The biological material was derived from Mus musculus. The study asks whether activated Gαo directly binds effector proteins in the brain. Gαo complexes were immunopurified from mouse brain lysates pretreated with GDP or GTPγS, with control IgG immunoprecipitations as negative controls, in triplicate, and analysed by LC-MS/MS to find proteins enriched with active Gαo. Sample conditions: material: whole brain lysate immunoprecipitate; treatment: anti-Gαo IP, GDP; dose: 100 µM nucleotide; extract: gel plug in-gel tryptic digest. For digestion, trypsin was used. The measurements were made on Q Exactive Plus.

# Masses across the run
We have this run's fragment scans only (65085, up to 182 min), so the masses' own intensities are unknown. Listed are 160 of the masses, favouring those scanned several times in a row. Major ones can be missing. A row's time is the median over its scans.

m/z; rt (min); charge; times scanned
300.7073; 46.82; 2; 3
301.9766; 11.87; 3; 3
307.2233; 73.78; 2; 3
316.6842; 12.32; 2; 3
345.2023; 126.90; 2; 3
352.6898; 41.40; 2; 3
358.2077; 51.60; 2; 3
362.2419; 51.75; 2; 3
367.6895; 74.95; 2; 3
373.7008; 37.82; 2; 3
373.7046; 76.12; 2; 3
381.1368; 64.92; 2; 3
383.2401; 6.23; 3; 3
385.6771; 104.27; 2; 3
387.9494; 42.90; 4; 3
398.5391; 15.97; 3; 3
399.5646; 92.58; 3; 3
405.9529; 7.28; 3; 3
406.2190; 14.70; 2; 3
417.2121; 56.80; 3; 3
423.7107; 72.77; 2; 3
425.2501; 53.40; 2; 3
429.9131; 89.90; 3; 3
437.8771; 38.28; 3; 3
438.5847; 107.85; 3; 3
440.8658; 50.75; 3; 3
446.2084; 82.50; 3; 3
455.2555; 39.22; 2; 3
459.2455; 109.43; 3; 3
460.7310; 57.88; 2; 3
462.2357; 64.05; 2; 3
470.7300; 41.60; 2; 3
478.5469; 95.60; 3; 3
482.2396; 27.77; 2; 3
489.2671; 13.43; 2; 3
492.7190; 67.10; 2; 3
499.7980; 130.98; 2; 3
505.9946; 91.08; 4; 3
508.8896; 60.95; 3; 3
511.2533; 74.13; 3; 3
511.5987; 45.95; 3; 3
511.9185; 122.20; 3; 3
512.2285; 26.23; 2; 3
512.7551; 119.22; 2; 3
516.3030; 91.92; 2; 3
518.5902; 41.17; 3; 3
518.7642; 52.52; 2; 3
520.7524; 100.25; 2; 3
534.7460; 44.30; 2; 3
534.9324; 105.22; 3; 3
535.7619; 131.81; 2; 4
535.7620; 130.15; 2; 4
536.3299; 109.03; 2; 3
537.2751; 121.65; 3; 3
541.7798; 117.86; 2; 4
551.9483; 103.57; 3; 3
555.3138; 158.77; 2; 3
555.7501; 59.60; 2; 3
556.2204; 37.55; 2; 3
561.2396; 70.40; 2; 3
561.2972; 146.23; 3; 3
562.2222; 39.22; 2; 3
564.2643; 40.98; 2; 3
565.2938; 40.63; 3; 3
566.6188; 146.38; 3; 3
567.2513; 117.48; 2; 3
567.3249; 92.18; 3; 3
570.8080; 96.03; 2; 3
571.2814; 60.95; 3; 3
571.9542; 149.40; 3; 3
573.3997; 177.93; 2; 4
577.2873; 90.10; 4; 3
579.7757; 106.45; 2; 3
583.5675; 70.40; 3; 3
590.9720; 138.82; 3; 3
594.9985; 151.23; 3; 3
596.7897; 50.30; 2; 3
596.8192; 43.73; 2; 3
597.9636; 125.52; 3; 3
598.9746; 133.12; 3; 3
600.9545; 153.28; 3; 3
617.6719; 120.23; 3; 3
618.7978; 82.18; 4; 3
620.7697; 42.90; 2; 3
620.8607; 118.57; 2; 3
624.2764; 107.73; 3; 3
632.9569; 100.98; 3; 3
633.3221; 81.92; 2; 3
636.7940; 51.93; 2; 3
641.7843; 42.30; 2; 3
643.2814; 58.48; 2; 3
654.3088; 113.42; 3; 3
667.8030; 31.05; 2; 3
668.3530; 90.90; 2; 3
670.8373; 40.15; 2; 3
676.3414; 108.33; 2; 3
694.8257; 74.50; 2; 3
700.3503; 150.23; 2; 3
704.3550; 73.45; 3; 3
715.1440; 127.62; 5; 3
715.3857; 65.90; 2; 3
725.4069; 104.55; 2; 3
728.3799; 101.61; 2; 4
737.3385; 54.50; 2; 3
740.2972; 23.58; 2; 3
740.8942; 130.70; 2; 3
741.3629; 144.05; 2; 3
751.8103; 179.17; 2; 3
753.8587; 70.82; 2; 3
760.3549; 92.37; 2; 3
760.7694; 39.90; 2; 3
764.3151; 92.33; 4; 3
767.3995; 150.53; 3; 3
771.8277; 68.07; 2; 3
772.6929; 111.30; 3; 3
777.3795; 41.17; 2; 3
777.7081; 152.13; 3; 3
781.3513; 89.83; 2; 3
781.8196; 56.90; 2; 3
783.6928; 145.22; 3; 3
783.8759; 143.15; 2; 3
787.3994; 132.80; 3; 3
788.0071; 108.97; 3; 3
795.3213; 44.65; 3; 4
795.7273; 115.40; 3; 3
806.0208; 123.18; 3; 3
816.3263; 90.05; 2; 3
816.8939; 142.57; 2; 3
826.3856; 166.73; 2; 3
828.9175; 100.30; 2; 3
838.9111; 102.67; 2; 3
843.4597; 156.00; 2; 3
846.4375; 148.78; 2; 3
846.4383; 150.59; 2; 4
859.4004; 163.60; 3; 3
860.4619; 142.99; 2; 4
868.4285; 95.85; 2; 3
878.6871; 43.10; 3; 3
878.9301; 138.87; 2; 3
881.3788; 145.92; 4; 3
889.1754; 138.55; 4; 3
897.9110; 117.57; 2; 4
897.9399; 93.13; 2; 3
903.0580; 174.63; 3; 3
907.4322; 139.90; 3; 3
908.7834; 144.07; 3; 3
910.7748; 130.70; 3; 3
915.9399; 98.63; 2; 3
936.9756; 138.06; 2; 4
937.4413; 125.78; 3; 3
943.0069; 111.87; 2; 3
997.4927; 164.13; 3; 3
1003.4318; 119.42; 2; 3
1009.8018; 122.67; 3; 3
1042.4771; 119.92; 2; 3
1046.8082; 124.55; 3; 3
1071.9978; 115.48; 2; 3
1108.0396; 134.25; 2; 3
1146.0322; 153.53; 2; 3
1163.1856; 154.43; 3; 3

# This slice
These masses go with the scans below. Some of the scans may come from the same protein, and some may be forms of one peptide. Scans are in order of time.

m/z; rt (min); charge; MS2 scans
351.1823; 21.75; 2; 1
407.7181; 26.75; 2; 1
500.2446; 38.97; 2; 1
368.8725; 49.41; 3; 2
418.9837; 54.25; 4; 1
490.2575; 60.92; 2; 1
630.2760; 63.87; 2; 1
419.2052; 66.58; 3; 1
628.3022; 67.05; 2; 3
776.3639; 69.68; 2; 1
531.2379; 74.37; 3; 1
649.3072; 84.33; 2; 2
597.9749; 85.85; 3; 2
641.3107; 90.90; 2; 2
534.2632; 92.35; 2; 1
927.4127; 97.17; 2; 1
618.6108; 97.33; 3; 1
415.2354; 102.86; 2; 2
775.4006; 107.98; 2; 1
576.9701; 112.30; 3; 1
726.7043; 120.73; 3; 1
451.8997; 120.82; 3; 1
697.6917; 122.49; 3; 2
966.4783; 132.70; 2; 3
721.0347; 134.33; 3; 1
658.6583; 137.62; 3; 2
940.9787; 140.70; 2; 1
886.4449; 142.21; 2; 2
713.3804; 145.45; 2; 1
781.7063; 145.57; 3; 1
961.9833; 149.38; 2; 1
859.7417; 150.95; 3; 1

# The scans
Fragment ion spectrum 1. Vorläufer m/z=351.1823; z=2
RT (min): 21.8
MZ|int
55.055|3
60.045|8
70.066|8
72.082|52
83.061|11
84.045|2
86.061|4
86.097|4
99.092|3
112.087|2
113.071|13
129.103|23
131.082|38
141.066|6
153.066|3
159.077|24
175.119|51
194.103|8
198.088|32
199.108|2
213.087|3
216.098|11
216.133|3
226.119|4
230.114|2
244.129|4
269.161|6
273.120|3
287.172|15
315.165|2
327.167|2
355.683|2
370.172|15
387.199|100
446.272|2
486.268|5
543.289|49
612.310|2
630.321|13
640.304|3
Suggested sequence: TGGVDPR - 40%; or TGGVPDR - 40%
Protein: Protein-glutamine gamma-glutamyltransferase E (Tgm3, Q08189), if the peptide is right
Fragment matches (best match):
70.066	P immonium
72.082	V immonium
112.087	R-NH3 immonium
131.082	a2
141.066	b2-H2O
159.077	b2
175.119	y1
198.088	b3-H2O
213.087	int. DP
216.098	b3
287.172	a4
315.165	b4
370.172	y3-NH3
387.199	y3
486.268	y4
543.289	y5

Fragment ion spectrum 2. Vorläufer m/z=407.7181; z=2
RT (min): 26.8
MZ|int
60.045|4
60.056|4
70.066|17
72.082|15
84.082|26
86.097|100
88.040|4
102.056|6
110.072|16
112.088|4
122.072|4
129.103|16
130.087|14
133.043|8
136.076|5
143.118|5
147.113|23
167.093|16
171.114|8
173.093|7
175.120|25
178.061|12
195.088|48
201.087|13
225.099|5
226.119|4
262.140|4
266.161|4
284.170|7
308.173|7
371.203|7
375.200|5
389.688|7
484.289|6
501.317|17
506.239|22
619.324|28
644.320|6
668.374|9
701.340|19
Suggested sequence: LGC[Carbamidomethyl]LSHK - 90%
Protein: Regulator of G-protein signaling 8 (Rgs8, Q8BXT1)
Fragment matches:
60.045	S immonium
84.082	K-NH3 immonium
86.097	L/I immonium
110.072	H immonium
129.103	y1-H2O
130.087	y1-NH3
133.043	C(cam) immonium
143.118	a2
147.113	y1
171.114	b2
266.161	y2-H2O
284.170	y2
371.203	y3
484.289	y4
644.320	y5
701.340	y6

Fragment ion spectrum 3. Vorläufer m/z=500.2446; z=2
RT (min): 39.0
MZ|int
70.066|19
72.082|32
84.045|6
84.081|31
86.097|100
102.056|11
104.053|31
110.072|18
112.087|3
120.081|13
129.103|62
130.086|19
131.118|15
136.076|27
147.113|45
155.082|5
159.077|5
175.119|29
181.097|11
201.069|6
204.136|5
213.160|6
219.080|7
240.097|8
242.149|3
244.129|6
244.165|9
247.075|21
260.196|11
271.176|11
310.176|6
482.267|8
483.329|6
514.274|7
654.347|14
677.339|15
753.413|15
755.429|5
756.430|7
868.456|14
Suggested sequence: MDVTDKYK - 99%
Protein: Protein-glutamine gamma-glutamyltransferase E (Tgm3, Q08189)
Fragment matches:
72.082	V immonium
84.081	K-NH3 immonium
104.053	M immonium
129.103	y1-H2O
130.086	y1-NH3
136.076	Y immonium
147.113	y1
219.080	a2
247.075	b2
310.176	y2
654.347	y5
753.413	y6

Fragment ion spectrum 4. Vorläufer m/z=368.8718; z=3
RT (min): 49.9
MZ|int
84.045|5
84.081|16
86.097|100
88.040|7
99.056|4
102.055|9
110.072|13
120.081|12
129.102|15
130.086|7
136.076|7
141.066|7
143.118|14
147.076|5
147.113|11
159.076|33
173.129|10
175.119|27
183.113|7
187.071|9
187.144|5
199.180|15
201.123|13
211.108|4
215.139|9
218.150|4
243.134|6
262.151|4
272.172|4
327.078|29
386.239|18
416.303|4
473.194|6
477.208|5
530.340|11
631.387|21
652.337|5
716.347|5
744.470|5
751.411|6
Suggested sequence: DASSLTNLKR - 99%
Protein: Phospholipid phosphatase-related protein type 4 (Plppr4, Q7TME0)
Fragment matches:
84.081	K-NH3 immonium
86.097	L/I immonium
88.040	a1
159.076	a2
173.129	int. SL-CO
175.119	y1
183.113	int. SL-H2O
187.071	b2
187.144	int. LT-CO
201.123	int. SL
215.139	int. LT
530.340	y4
631.387	y5
744.470	y6

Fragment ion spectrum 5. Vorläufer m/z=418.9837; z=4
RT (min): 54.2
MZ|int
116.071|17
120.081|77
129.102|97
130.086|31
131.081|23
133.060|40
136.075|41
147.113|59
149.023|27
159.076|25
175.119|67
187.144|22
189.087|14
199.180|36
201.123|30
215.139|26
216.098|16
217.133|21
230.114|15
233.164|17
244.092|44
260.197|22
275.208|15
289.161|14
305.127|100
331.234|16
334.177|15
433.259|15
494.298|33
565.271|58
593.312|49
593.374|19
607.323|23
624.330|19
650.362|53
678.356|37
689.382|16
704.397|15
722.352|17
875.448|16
Suggested sequence: IIDKSQLDEENLKK - 60%
Protein: Serine/threonine-protein kinase SIK3 (Sik3, Q6P4S6), if the peptide is right
Fragment matches:
129.102	y1-H2O
130.086	y1-NH3
147.113	y1
199.180	a2
275.208	y2
593.312	y10-H2O(2+)
875.448	y7

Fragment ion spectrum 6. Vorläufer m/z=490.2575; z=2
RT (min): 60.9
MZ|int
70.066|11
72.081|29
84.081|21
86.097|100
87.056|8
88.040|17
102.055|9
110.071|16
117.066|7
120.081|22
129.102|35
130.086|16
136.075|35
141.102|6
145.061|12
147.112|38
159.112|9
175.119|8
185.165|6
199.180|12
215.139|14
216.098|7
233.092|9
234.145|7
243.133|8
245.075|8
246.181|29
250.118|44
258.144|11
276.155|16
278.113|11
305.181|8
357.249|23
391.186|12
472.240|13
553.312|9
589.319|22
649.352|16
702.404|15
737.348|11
Suggested sequence: NYIVVDEK - 85%; or SGSVYEPLK - 10%
Fragment matches (best match):
72.081	V immonium
84.081	K-NH3 immonium
86.097	L/I immonium
87.056	a1
88.040	D immonium
102.055	E immonium
129.102	y1-H2O
130.086	y1-NH3
136.075	Y immonium
147.112	y1
245.075	int. DE
250.118	a2
258.144	y2-H2O
276.155	y2
278.113	b2
391.186	y3
472.240	y4-H2O
589.319	y5
702.404	y6

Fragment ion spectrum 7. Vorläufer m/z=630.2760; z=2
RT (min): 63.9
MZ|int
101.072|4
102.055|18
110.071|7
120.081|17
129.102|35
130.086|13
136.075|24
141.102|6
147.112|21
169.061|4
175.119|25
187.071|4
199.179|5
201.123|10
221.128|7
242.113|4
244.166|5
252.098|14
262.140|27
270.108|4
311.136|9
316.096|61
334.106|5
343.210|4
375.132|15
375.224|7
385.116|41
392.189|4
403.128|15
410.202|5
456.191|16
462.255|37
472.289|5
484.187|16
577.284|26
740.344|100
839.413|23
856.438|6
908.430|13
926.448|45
Suggested sequence: EGM[Oxidation]SVYDSLDK - 99%
Protein: Serine/threonine-protein kinase A-Raf (Araf, P04627)
Fragment matches:
102.055	a1
129.102	y1-H2O
130.086	y1-NH3
136.075	Y immonium
147.112	y1
169.061	b2-H2O
187.071	b2
201.123	int. SL
262.140	y2
270.108	b3-CH4SO
316.096	b3-H2O
334.106	b3
375.224	y3
403.128	b4-H2O
462.255	y4
577.284	y5
740.344	y6
839.413	y7
908.430	y8-H2O
926.448	y8

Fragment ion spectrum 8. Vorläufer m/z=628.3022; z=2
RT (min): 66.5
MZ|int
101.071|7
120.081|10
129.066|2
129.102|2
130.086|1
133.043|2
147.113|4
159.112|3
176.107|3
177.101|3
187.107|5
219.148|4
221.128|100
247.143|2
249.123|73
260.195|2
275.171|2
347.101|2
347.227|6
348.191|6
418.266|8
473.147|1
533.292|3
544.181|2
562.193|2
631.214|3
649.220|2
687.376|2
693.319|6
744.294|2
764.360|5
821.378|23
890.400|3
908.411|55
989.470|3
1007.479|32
Suggested sequence: TFVSGAC[Carbamidomethyl]DASIK - 99%
Protein: Guanine nucleotide-binding protein G(I)/G(S)/G(T) subunit beta-2 (Gnb2, P62880)
Fragment matches:
101.071	int. GA-CO
120.081	F immonium
129.066	int. GA
129.102	y1-H2O
130.086	y1-NH3
133.043	C(cam) immonium
147.113	y1
159.112	int. VS-CO
187.107	int. VS
219.148	int. FV-CO
221.128	a2
247.143	int. FV
249.123	b2
260.195	y2
347.101	int. AC[Carbamidomethyl]D
347.227	y3
348.191	b3
418.266	y4
533.292	y5
693.319	y6
764.360	y7
821.378	y8
890.400	y9-H2O
908.411	y9
989.470	y10-H2O
1007.479	y10

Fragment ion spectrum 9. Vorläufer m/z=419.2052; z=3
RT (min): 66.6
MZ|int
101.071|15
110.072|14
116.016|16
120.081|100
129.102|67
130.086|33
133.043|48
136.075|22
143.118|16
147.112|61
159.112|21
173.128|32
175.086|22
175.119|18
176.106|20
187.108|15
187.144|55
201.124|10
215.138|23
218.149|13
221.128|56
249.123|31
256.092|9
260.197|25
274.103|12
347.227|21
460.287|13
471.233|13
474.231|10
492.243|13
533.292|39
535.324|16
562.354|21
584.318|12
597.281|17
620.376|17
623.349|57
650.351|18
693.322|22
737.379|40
The same neutral mass as scan 8, at another charge and at about the same time. Shared peaks include scan 8's b2, y1, y2, y3, y5 and y6.
Suggested sequence: TFVSGAC[Carbamidomethyl]DASIK - 99%
Protein: Guanine nucleotide-binding protein G(I)/G(S)/G(T) subunit beta-2 (Gnb2, P62880)
Fragment matches:
120.081	F immonium
129.102	y1-H2O
130.086	y1-NH3
133.043	C(cam) immonium
147.112	y1
201.124	y4-NH3(2+)
221.128	a2
249.123	b2
256.092	int. DAS-H2O
260.197	y2
274.103	int. DAS
347.227	y3
474.231	b5-H2O
492.243	b5
533.292	y5
693.322	y6

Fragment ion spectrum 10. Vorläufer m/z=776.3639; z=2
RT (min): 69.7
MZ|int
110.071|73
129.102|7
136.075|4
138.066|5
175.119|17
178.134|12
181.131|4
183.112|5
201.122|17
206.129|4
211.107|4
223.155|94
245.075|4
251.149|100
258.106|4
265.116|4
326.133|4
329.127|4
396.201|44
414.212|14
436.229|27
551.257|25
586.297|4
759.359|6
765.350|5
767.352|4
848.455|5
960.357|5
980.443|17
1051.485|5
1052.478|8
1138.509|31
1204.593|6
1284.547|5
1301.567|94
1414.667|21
Suggested sequence: HLYSANTVDDFNR - 99%
Protein: A-type potassium channel modulatory protein DPP6 (Dpp6, Q9Z218)
Fragment matches:
110.071	H immonium
136.075	Y immonium
175.119	y1
183.112	int. TV-H2O
201.122	int. TV
223.155	a2
251.149	b2
396.201	b3-H2O
414.212	b3
436.229	y3
551.257	y4
765.350	y6
767.352	precursor-H2O(2+)
980.443	y8
1051.485	y9
1138.509	y10
1284.547	y11-NH3
1301.567	y11
1414.667	y12

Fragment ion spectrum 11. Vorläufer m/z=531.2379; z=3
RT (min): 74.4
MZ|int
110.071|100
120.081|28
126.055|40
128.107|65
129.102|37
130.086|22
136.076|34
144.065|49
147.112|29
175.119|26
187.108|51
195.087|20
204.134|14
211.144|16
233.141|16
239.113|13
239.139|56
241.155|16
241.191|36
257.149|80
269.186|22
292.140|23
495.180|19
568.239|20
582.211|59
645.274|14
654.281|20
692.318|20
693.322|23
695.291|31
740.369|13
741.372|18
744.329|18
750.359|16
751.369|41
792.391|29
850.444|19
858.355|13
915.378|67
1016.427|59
Suggested sequence: [Acetyl]-ELPGHTGYLSC[Carbamidomethyl]C[Carbamidomethyl]R - 85%
Protein: Guanine nucleotide-binding protein G(I)/G(S)/G(T) subunit beta-2 (Gnb2, P62880) (or a close relative)
Fragment matches:
110.071	H immonium
136.076	Y immonium
144.065	a1
175.119	y1
195.087	int. GH
211.144	int. LP
239.113	int. HT
257.149	a2
292.140	int. PGH
495.180	y3
568.239	y9-H2O(2+)
582.211	y4
645.274	y11-H2O(2+)
654.281	y11(2+)
695.291	y5
858.355	y6
915.378	y7
1016.427	y8

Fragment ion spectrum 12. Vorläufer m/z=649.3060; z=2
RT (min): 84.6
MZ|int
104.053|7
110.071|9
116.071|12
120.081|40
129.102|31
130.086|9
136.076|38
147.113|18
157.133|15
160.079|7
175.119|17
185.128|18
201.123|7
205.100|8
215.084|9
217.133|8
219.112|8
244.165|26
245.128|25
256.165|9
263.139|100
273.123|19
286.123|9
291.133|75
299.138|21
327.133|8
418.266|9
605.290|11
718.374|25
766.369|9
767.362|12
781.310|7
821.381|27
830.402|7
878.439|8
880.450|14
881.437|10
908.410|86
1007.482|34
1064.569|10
Relative to scan 8, this peptide measures about 42.01 Da heavier. Shared peaks include scan 8's y1, y4, y8, y9 and y10. Moved by the same mass: scan 8's b2 to 291.133.
Suggested sequence: [Acetyl]-TFVSGAC[Carbamidomethyl]DASIK - 85%
Protein: Guanine nucleotide-binding protein G(I)/G(S)/G(T) subunit beta-2 (Gnb2, P62880)
Fragment matches:
116.071	a1
120.081	F immonium
129.102	y1-H2O
130.086	y1-NH3
147.113	y1
201.123	int. SI
263.139	a2
273.123	b2-H2O
291.133	b2
418.266	y4
605.290	b6
821.381	y8
908.410	y9
1007.482	y10

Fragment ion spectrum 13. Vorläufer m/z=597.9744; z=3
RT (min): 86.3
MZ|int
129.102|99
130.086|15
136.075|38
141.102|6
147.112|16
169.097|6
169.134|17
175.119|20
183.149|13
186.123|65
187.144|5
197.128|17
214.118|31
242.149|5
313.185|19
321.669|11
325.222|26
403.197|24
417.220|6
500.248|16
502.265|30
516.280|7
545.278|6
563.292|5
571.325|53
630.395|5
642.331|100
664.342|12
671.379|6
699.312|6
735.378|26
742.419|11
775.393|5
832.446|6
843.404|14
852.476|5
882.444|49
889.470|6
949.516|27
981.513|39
Suggested sequence: AGLTFSHEPPLPQNQR - 99%
Protein: Protein MON2 homolog (Mon2, Q80TL7)
Fragment matches:
175.119	y1
242.149	b3
321.669	y5(2+)
417.220	y3
545.278	y4
642.331	y5
843.404	b8
852.476	y7
949.516	y8

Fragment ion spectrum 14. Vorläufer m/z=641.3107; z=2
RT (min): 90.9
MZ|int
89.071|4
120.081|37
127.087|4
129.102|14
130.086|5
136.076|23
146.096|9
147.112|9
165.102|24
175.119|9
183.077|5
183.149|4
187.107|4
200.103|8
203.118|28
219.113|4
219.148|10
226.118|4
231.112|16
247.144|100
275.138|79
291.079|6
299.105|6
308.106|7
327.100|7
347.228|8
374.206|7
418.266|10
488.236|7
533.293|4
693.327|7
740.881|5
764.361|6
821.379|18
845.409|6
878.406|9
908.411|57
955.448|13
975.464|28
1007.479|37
Compared with scan 9, the neutral mass is about 26.01 Da heavier. The peaks in common include that scan's y1, y3, y5 and y6. Shifted by that mass: scan 9's b2 to 275.138.
Suggested sequence: [Delta:H(2)C(2)]-TFVSGAC[Carbamidomethyl]DASIK - 70%
Protein: Guanine nucleotide-binding protein G(I)/G(S)/G(T) subunit beta-2 (Gnb2, P62880), if the peptide is right
Fragment matches:
120.081	F immonium
129.102	y1-H2O
130.086	y1-NH3
147.112	y1
187.107	int. VS
247.144	a2
275.138	b2
347.228	y3
374.206	b3
418.266	y4
533.293	y5
693.327	y6
764.361	y7
821.379	y8
908.411	y9
1007.479	y10

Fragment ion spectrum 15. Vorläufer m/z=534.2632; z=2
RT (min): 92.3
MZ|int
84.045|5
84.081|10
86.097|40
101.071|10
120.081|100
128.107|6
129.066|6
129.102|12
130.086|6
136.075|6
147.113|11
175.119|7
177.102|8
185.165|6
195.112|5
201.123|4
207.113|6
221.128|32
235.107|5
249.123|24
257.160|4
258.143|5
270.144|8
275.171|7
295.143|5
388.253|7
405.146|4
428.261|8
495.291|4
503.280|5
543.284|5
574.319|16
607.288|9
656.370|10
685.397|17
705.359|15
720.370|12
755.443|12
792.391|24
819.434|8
Suggested sequence: AGFSMADLQK - 99%
Protein: Protein MON2 homolog (Mon2, Q80TL7)
Fragment matches:
84.045	Q-NH3 immonium
84.081	K-NH3 immonium
86.097	L/I immonium
101.071	a2
120.081	F immonium
129.066	b2
129.102	y1-H2O
130.086	y1-NH3
147.113	y1
207.113	int. FS-CO
235.107	int. FS
257.160	y2-H2O
258.143	y2-NH3
275.171	y2
388.253	y3
405.146	int. SMAD
503.280	y4
574.319	y5
705.359	y6
792.391	y7

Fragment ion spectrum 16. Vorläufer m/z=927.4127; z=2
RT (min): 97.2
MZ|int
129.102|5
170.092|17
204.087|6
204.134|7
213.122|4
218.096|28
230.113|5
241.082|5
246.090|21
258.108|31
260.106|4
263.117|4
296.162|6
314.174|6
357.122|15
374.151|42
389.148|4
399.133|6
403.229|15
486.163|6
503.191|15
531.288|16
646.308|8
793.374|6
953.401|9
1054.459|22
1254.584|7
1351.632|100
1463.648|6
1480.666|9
Suggested sequence: NMQEPSLTC[Carbamidomethyl]FDQAQGK - 99%
Protein: Regulator of G-protein signaling 8 (Rgs8, Q8BXT1)
Fragment matches:
129.102	y1-H2O
204.134	y2
218.096	a2
230.113	int. QE-CO
246.090	b2
258.108	int. QE
260.106	int. MQ
357.122	b3-NH3
374.151	b3
389.148	int. MQE
403.229	y4
486.163	b4-NH3
503.191	b4
531.288	y5
646.308	y6
793.374	y7
953.401	y8
1054.459	y9
1254.584	y11
1351.632	y12
1463.648	y13-NH3
1480.666	y13

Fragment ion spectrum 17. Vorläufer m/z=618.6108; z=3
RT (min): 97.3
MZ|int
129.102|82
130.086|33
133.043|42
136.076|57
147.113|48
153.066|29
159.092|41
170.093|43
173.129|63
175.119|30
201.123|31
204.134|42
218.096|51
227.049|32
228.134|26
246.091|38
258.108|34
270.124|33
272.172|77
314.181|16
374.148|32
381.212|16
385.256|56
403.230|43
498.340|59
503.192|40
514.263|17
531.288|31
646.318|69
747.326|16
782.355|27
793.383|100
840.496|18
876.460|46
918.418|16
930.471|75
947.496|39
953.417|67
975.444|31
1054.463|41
Same neutral mass as scan 16, at another charge and at about the same time. Shared peaks include that scan's b4, y2, y4, y5, y6, y7, y8 and y9.
Suggested sequence: NMQEPSLTC[Carbamidomethyl]FDQAQGK - 99%
Protein: Regulator of G-protein signaling 8 (Rgs8, Q8BXT1)
Fragment matches:
129.102	y1-H2O
130.086	y1-NH3
133.043	C(cam) immonium
147.113	y1
173.129	int. SL-CO
201.123	int. SL
204.134	y2
218.096	a2
246.091	b2
258.108	int. QE
314.181	y3-H2O
374.148	b3
403.230	y4
503.192	b4
514.263	y5-NH3
531.288	y5
646.318	y6
782.355	b7-H2O
793.383	y7
953.417	y8
1054.463	y9

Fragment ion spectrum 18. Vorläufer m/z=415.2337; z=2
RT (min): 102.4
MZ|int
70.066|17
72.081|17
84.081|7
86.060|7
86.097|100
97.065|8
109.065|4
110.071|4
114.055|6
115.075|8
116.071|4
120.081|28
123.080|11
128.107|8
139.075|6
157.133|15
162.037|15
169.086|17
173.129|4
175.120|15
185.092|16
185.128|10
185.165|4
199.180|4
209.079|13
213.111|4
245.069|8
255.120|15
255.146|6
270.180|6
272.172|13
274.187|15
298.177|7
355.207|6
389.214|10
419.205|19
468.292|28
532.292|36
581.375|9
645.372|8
Suggested sequence: [Acetyl]-AALLM[Oxidation]PR - 99%
Protein: Regulator of G-protein signaling 8 (Rgs8, Q8BXT1)
Fragment matches:
70.066	P immonium
86.060	a1
86.097	L/I immonium
114.055	b1
157.133	int. AL-CO
175.120	y1
185.092	b2
185.128	int. AL
255.146	y2-NH3
270.180	a3
272.172	y2
298.177	b3
355.207	y3-CH4SO
419.205	y3
468.292	y4-CH4SO
532.292	y4
581.375	y5-CH4SO
645.372	y5

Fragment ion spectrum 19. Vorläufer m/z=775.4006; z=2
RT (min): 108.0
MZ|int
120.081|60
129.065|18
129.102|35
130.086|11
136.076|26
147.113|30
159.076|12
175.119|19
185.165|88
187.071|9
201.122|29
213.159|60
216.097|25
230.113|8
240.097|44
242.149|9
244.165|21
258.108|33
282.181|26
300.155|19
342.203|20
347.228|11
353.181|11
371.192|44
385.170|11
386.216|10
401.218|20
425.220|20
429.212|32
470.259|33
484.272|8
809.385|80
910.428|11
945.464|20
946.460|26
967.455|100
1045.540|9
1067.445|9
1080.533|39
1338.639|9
Suggested sequence: VIEQLGTPSAEFMK - 99%
Protein: Mitogen-activated protein kinase 9 (Mapk9, Q9WTU6)
Fragment matches:
120.081	F immonium
129.102	y1-H2O
130.086	y1-NH3
147.113	y1
159.076	int. GT
185.165	a2
213.159	b2
230.113	int. EQ-CO
240.097	int. EQ-H2O
242.149	int. QL
258.108	int. EQ
342.203	b3
353.181	int. IEQ-H2O
371.192	int. IEQ
385.170	int. PSAE
425.220	y3
470.259	b4
484.272	int. IEQL
809.385	y7
910.428	y8
967.455	y9
1080.533	y10

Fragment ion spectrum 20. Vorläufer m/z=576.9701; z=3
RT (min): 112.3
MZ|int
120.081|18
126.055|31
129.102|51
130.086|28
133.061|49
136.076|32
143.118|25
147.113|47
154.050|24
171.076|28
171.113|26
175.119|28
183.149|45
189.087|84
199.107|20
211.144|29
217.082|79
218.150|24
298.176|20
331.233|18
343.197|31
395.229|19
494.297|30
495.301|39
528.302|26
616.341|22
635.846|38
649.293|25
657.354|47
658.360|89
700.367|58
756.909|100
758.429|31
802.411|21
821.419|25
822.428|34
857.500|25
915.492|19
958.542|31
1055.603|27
Suggested sequence: SELEQLRQEAEQLR - 90%
Protein: Guanine nucleotide-binding protein G(I)/G(S)/G(T) subunit beta-2 (Gnb2, P62880) (or a close relative)
Fragment matches:
175.119	y1
189.087	a2
217.082	b2
616.341	y5
635.846	y10(2+)
700.367	y11(2+)
756.909	y12(2+)

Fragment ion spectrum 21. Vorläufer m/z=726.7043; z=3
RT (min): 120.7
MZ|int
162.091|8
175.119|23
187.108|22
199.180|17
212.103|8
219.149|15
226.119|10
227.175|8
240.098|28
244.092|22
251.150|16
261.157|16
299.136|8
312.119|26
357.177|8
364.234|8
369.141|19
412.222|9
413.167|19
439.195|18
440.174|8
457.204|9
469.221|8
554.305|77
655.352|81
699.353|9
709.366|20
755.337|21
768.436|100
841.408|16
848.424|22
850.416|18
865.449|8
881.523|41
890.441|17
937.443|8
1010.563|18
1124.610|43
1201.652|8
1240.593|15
Suggested sequence: QQEAPSNLSVNELLTPQGPR - 90%
Protein: a variant or close relative of Serine/threonine-protein kinase A-Raf (Araf, P04627)
Fragment matches:
175.119	y1
187.108	int. SV
199.180	int. LL-CO
226.119	int. PQ
227.175	int. LL
240.098	b2-NH3
244.092	int. NE
299.136	int. PSN
357.177	int. NEL
369.141	b3-NH3
412.222	int. PSNL
439.195	b4-H2O
440.174	b4-NH3
457.204	b4
554.305	y5
655.352	y6
755.337	b7
768.436	y7
881.523	y8
937.443	b9-H2O
1010.563	y9
1124.610	y10

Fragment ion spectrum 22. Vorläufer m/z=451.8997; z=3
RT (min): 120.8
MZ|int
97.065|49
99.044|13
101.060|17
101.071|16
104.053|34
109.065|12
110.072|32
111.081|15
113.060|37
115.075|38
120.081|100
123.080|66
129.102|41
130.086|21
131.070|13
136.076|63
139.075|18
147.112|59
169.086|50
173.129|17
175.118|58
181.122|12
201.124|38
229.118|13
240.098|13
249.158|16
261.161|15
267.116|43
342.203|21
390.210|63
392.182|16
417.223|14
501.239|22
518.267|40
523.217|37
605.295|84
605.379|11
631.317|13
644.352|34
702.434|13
Suggested sequence: MYLDLLSQSQR - 99%
Protein: Regulator of G-protein signaling 8 (Rgs8, Q8BXT1)
Fragment matches:
101.071	Q immonium
104.053	M immonium
136.076	Y immonium
175.118	y1
267.116	a2
342.203	int. LDL
390.210	y3
392.182	int. YLD
501.239	y4-NH3
518.267	y4
523.217	b4
605.295	y5

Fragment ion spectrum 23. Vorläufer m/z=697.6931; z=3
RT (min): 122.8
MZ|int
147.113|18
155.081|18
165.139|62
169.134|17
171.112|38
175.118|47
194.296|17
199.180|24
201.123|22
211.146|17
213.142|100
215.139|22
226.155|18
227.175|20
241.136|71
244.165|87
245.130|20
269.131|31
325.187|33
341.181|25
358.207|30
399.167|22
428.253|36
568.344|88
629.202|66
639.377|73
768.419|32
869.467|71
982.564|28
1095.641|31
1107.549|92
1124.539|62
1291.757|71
Suggested sequence: not identified

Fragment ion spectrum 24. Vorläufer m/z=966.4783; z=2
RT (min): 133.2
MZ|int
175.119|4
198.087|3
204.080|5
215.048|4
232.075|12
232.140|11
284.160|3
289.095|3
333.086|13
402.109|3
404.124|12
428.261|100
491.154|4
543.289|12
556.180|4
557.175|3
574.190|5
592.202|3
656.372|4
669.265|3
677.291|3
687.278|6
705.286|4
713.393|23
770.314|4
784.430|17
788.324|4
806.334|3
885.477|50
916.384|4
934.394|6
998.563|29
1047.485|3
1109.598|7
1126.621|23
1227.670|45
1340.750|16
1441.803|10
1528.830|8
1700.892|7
Suggested sequence: AC[Carbamidomethyl]GDSTLTQITAGLDPVGR - 99%
Protein: Guanine nucleotide-binding protein G(I)/G(S)/G(T) subunit beta-2 (Gnb2, P62880)
Fragment matches:
175.119	y1
204.080	a2
232.075	b2
232.140	y2
289.095	b3
333.086	int. C[Carbamidomethyl]GD
404.124	b4
428.261	y4
491.154	b5
543.289	y5
574.190	b6-H2O
592.202	b6
656.372	y6
677.291	a7
687.278	b7-H2O
705.286	b7
713.393	y7
784.430	y8
788.324	b8-H2O
806.334	b8
885.477	y9
916.384	b9-H2O
934.394	b9
998.563	y10
1047.485	b10
1109.598	y11-NH3
1126.621	y11
1227.670	y12
1340.750	y13
1441.803	y14
1528.830	y15
1700.892	y17

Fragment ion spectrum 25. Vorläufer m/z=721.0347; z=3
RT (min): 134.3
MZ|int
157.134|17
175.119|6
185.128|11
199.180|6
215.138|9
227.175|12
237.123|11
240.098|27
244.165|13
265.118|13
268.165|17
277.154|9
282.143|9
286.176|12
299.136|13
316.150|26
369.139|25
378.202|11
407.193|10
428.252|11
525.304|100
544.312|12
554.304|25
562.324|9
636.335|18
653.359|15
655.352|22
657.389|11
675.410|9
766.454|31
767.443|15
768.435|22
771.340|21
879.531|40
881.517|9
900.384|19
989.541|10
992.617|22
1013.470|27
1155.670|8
Against scan 21, this peptide measures about 17.01 Da lighter. Recurring here: scan 21's y1, y5, y6, y7 and y8.
Suggested sequence: [Gln->pyro-Glu]-QQEAPSNLSVNELLTPQGPR - 90%
Protein: a variant or close relative of Serine/threonine-protein kinase A-Raf (Araf, P04627)
Fragment matches:
175.119	y1
240.098	b2
369.139	b3
554.304	y5
655.352	y6
768.435	y7
881.517	y8

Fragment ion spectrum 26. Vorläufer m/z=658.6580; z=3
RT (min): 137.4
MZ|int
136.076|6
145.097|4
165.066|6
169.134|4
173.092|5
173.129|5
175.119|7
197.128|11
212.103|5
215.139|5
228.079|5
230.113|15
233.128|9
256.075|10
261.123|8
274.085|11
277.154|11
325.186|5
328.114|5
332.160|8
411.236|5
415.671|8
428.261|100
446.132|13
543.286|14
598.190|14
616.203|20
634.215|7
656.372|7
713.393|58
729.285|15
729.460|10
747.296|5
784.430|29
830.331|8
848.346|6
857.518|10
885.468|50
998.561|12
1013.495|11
Compared with scan 24, the neutral mass is about 42.01 Da heavier. The peaks in common include scan 24's y1, y4, y5, y6, y7, y8 and y10. Moved by the same mass: scan 24's b2 to 274.085, b4 to 446.132, b6 to 634.215, b7 to 747.296, b8 to 848.346.
Suggested sequence: [Acetyl]-AC[Carbamidomethyl]GDSTLTQITAGLDPVGR - 90%
Protein: Guanine nucleotide-binding protein G(I)/G(S)/G(T) subunit beta-2 (Gnb2, P62880)
Fragment matches:
145.097	int. TA-CO
169.134	int. PV-CO
173.092	int. TA
175.119	y1
197.128	int. PV
212.103	int. TQ-H2O
215.139	int. TL
230.113	int. TQ
256.075	b2-H2O
274.085	b2
411.236	y4-NH3
428.261	y4
446.132	b4
543.286	y5
616.203	b6-H2O
634.215	b6
656.372	y6
713.393	y7
729.285	b7-H2O
747.296	b7
784.430	y8
830.331	b8-H2O
848.346	b8
998.561	y10

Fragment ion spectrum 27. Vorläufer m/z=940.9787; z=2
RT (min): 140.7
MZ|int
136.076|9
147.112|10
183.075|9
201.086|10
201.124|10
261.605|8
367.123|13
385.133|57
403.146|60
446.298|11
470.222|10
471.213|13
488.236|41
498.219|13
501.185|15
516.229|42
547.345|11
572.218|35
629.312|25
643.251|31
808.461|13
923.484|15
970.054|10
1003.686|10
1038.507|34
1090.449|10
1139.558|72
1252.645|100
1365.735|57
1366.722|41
Suggested sequence: EASDIILTDDNFTSIVK - 99%
Protein: Plasma membrane calcium-transporting ATPase 1 (Atp2b1, G5E829) (or a close relative)
Fragment matches:
147.112	y1
183.075	b2-H2O
201.086	b2
201.124	int. SI
385.133	b4-H2O
403.146	b4
446.298	y4
488.236	a5
498.219	b5-H2O
516.229	b5
547.345	y5
629.312	b6
808.461	y7
923.484	y8
1038.507	y9
1139.558	y10
1252.645	y11
1365.735	y12

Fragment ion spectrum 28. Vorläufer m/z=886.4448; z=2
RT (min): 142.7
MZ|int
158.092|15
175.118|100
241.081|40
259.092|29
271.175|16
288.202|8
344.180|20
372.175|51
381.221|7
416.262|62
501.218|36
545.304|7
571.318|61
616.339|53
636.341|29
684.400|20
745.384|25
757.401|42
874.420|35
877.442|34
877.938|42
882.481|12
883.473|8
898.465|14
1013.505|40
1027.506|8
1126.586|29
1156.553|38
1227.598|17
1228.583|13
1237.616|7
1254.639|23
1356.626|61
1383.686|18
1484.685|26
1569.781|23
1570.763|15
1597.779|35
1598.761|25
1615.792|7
Suggested sequence: unknown

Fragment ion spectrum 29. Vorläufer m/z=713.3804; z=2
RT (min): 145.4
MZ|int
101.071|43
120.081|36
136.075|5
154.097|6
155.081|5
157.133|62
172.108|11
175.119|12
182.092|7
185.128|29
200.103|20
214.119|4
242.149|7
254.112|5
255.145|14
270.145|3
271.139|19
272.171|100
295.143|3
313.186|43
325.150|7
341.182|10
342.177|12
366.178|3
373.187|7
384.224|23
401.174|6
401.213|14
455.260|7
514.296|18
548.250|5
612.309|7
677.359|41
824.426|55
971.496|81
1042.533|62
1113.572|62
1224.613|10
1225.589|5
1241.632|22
Suggested sequence: AGAIASRMSFSSLK - 45%
Protein: Merlin (Nf2, P46662), if the peptide is right
Fragment matches:
101.071	a2
120.081	F immonium
172.108	a3
182.092	b3-H2O
200.103	b3
242.149	int. GAI
313.186	b4
384.224	b5
1042.533	y9
1113.572	y10

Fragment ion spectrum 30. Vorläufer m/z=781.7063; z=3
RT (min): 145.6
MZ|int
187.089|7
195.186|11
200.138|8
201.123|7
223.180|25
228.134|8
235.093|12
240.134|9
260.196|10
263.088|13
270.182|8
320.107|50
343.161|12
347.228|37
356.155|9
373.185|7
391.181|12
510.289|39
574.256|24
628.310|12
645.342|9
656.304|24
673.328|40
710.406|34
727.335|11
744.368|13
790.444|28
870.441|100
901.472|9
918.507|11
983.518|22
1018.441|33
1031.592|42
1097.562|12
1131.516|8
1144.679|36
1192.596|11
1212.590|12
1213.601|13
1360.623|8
Suggested sequence: APSGNFVAC[Carbamidomethyl]GGLDNIC[Carbamidomethyl]SIYSLK - 99%
Protein: Guanine nucleotide-binding protein G(I)/G(S)/G(T) subunit beta-2 (Gnb2, P62880)
Fragment matches:
201.123	int. SI
228.134	a3
260.196	y2
343.161	int. LDN
347.228	y3
356.155	int. PSGN
510.289	y4
574.256	b6
656.304	b7-NH3
673.328	b7
710.406	y6
727.335	b8-NH3
744.368	b8
870.441	y7
983.518	y8
1018.441	b11
1097.562	y9
1131.516	b12
1212.590	y10
1213.601	y10 M+1

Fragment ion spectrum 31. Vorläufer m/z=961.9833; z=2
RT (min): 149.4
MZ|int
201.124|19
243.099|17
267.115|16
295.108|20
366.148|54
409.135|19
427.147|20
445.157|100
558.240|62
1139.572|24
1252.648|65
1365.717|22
Suggested sequence: [Acetyl]-EASDIILTDDNFTSIVK - 40%
Protein: Plasma membrane calcium-transporting ATPase 1 (Atp2b1, G5E829) (or a close relative), if the peptide is right
Fragment matches:
201.124	int. SI
243.099	b2
427.147	b4-H2O
445.157	b4
558.240	b5
1139.572	y10
1252.648	y11
1365.717	y12

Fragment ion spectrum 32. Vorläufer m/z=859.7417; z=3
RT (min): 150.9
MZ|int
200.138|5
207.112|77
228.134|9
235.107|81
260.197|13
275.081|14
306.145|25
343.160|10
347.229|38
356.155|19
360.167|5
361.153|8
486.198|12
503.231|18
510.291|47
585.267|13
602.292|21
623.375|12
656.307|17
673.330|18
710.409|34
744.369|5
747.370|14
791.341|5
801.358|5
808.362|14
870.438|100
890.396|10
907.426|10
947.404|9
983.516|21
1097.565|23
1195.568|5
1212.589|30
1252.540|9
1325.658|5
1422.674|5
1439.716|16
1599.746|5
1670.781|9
Against scan 30, the neutral mass is about 234.11 Da heavier. Shared peaks include scan 30's y2, y3, y4, y6, y7, y8, y9 and y10. Moved by the same mass: scan 30's b6 to 808.362 (b8 here), b7 to 907.426 (b9 here), b11 to 1252.540 (b13 here).
Suggested sequence: AYAPSGNFVAC[Carbamidomethyl]GGLDNIC[Carbamidomethyl]SIYSLK - 99%
Protein: Guanine nucleotide-binding protein G(I)/G(S)/G(T) subunit beta-2 (Gnb2, P62880)
Fragment matches:
200.138	int. NI-CO
207.112	a2
228.134	int. NI
235.107	b2
260.197	y2
275.081	int. C[Carbamidomethyl]GG
306.145	b3
343.160	int. LDN
347.229	y3
356.155	int. PSGN
361.153	int. IC[Carbamidomethyl]S
510.291	y4
602.292	int. PSGNFV
623.375	y5
710.409	y6
791.341	b8-NH3
808.362	b8
870.438	y7
890.396	b9-NH3
907.426	b9
983.516	y8
1097.565	y9
1195.568	y10-NH3
1212.589	y10
1252.540	b13
1439.716	y13
1599.746	y14
1670.781	y15

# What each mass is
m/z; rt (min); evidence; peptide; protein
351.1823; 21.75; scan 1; TGGVDPR (only a guess); Tgm3, if the peptide is right
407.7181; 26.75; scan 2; LGC[Carbamidomethyl]LSHK; Rgs8
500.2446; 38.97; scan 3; MDVTDKYK; Tgm3
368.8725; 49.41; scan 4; DASSLTNLKR; Plppr4
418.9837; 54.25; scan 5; IIDKSQLDEENLKK (uncertain); Sik3, if the peptide is right
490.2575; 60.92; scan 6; NYIVVDEK; -
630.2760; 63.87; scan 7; EGM[Oxidation]SVYDSLDK; Araf
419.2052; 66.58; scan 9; TFVSGAC[Carbamidomethyl]DASIK; Gnb2
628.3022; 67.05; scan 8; TFVSGAC[Carbamidomethyl]DASIK; Gnb2
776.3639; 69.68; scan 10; HLYSANTVDDFNR; Dpp6
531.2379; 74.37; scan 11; [Acetyl]-ELPGHTGYLSC[Carbamidomethyl]C[Carbamidomethyl]R; Gnb2 (or a close relative)
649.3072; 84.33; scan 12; [Acetyl]-TFVSGAC[Carbamidomethyl]DASIK; Gnb2
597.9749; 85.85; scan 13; AGLTFSHEPPLPQNQR; Mon2
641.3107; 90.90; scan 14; [Delta:H(2)C(2)]-TFVSGAC[Carbamidomethyl]DASIK (uncertain); Gnb2, if the peptide is right
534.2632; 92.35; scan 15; AGFSMADLQK; Mon2
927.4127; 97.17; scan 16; NMQEPSLTC[Carbamidomethyl]FDQAQGK; Rgs8
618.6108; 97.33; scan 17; NMQEPSLTC[Carbamidomethyl]FDQAQGK; Rgs8
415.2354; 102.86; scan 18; [Acetyl]-AALLM[Oxidation]PR; Rgs8
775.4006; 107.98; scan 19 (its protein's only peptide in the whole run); VIEQLGTPSAEFMK; Mapk9 (rests on one peptide)
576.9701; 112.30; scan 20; SELEQLRQEAEQLR; Gnb2 (or a close relative)
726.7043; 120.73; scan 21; QQEAPSNLSVNELLTPQGPR; a variant or close relative of Araf
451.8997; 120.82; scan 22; MYLDLLSQSQR; Rgs8
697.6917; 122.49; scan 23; not assigned; -
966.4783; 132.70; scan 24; AC[Carbamidomethyl]GDSTLTQITAGLDPVGR; Gnb2
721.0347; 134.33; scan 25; [Gln->pyro-Glu]-QQEAPSNLSVNELLTPQGPR; a variant or close relative of Araf
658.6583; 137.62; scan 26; [Acetyl]-AC[Carbamidomethyl]GDSTLTQITAGLDPVGR; Gnb2
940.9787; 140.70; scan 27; EASDIILTDDNFTSIVK; Atp2b1 (or a close relative)
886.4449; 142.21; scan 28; not assigned; -
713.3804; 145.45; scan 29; AGAIASRMSFSSLK (only a guess); Nf2, if the peptide is right
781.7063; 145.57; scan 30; APSGNFVAC[Carbamidomethyl]GGLDNIC[Carbamidomethyl]SIYSLK; Gnb2
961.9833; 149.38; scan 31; [Acetyl]-EASDIILTDDNFTSIVK (only a guess); Atp2b1 (or a close relative), if the peptide is right
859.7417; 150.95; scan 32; AYAPSGNFVAC[Carbamidomethyl]GGLDNIC[Carbamidomethyl]SIYSLK; Gnb2

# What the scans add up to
- Scans 2, 16, 17, 18 and 22: 4 peptides of Regulator of G-protein signaling 8 (Rgs8, Q8BXT1). These scans cover residues 2-8, 17-23, 134-149 and 167-177 of its 180 residues.
- Scans 7, 21 and 25: 2 peptides of Serine/threonine-protein kinase A-Raf (Araf, P04627) or of its close relatives.
- Scans 8, 9, 11, 12, 20, 24, 26, 30 and 32: 6 peptides of Guanine nucleotide-binding protein G(I)/G(S)/G(T) subunit beta-2 (Gnb2, P62880). These scans cover residues 2-15, 24-42, 104-127, 138-150 and 198-209 of its 340 residues. 2 of the peptides could also come from a close relative. Scan 14 may belong here too.
- Scans 13 and 15: 2 peptides of Protein MON2 homolog (Mon2, Q80TL7). These scans cover residues 843-858 and 1287-1296 of its 1715 residues.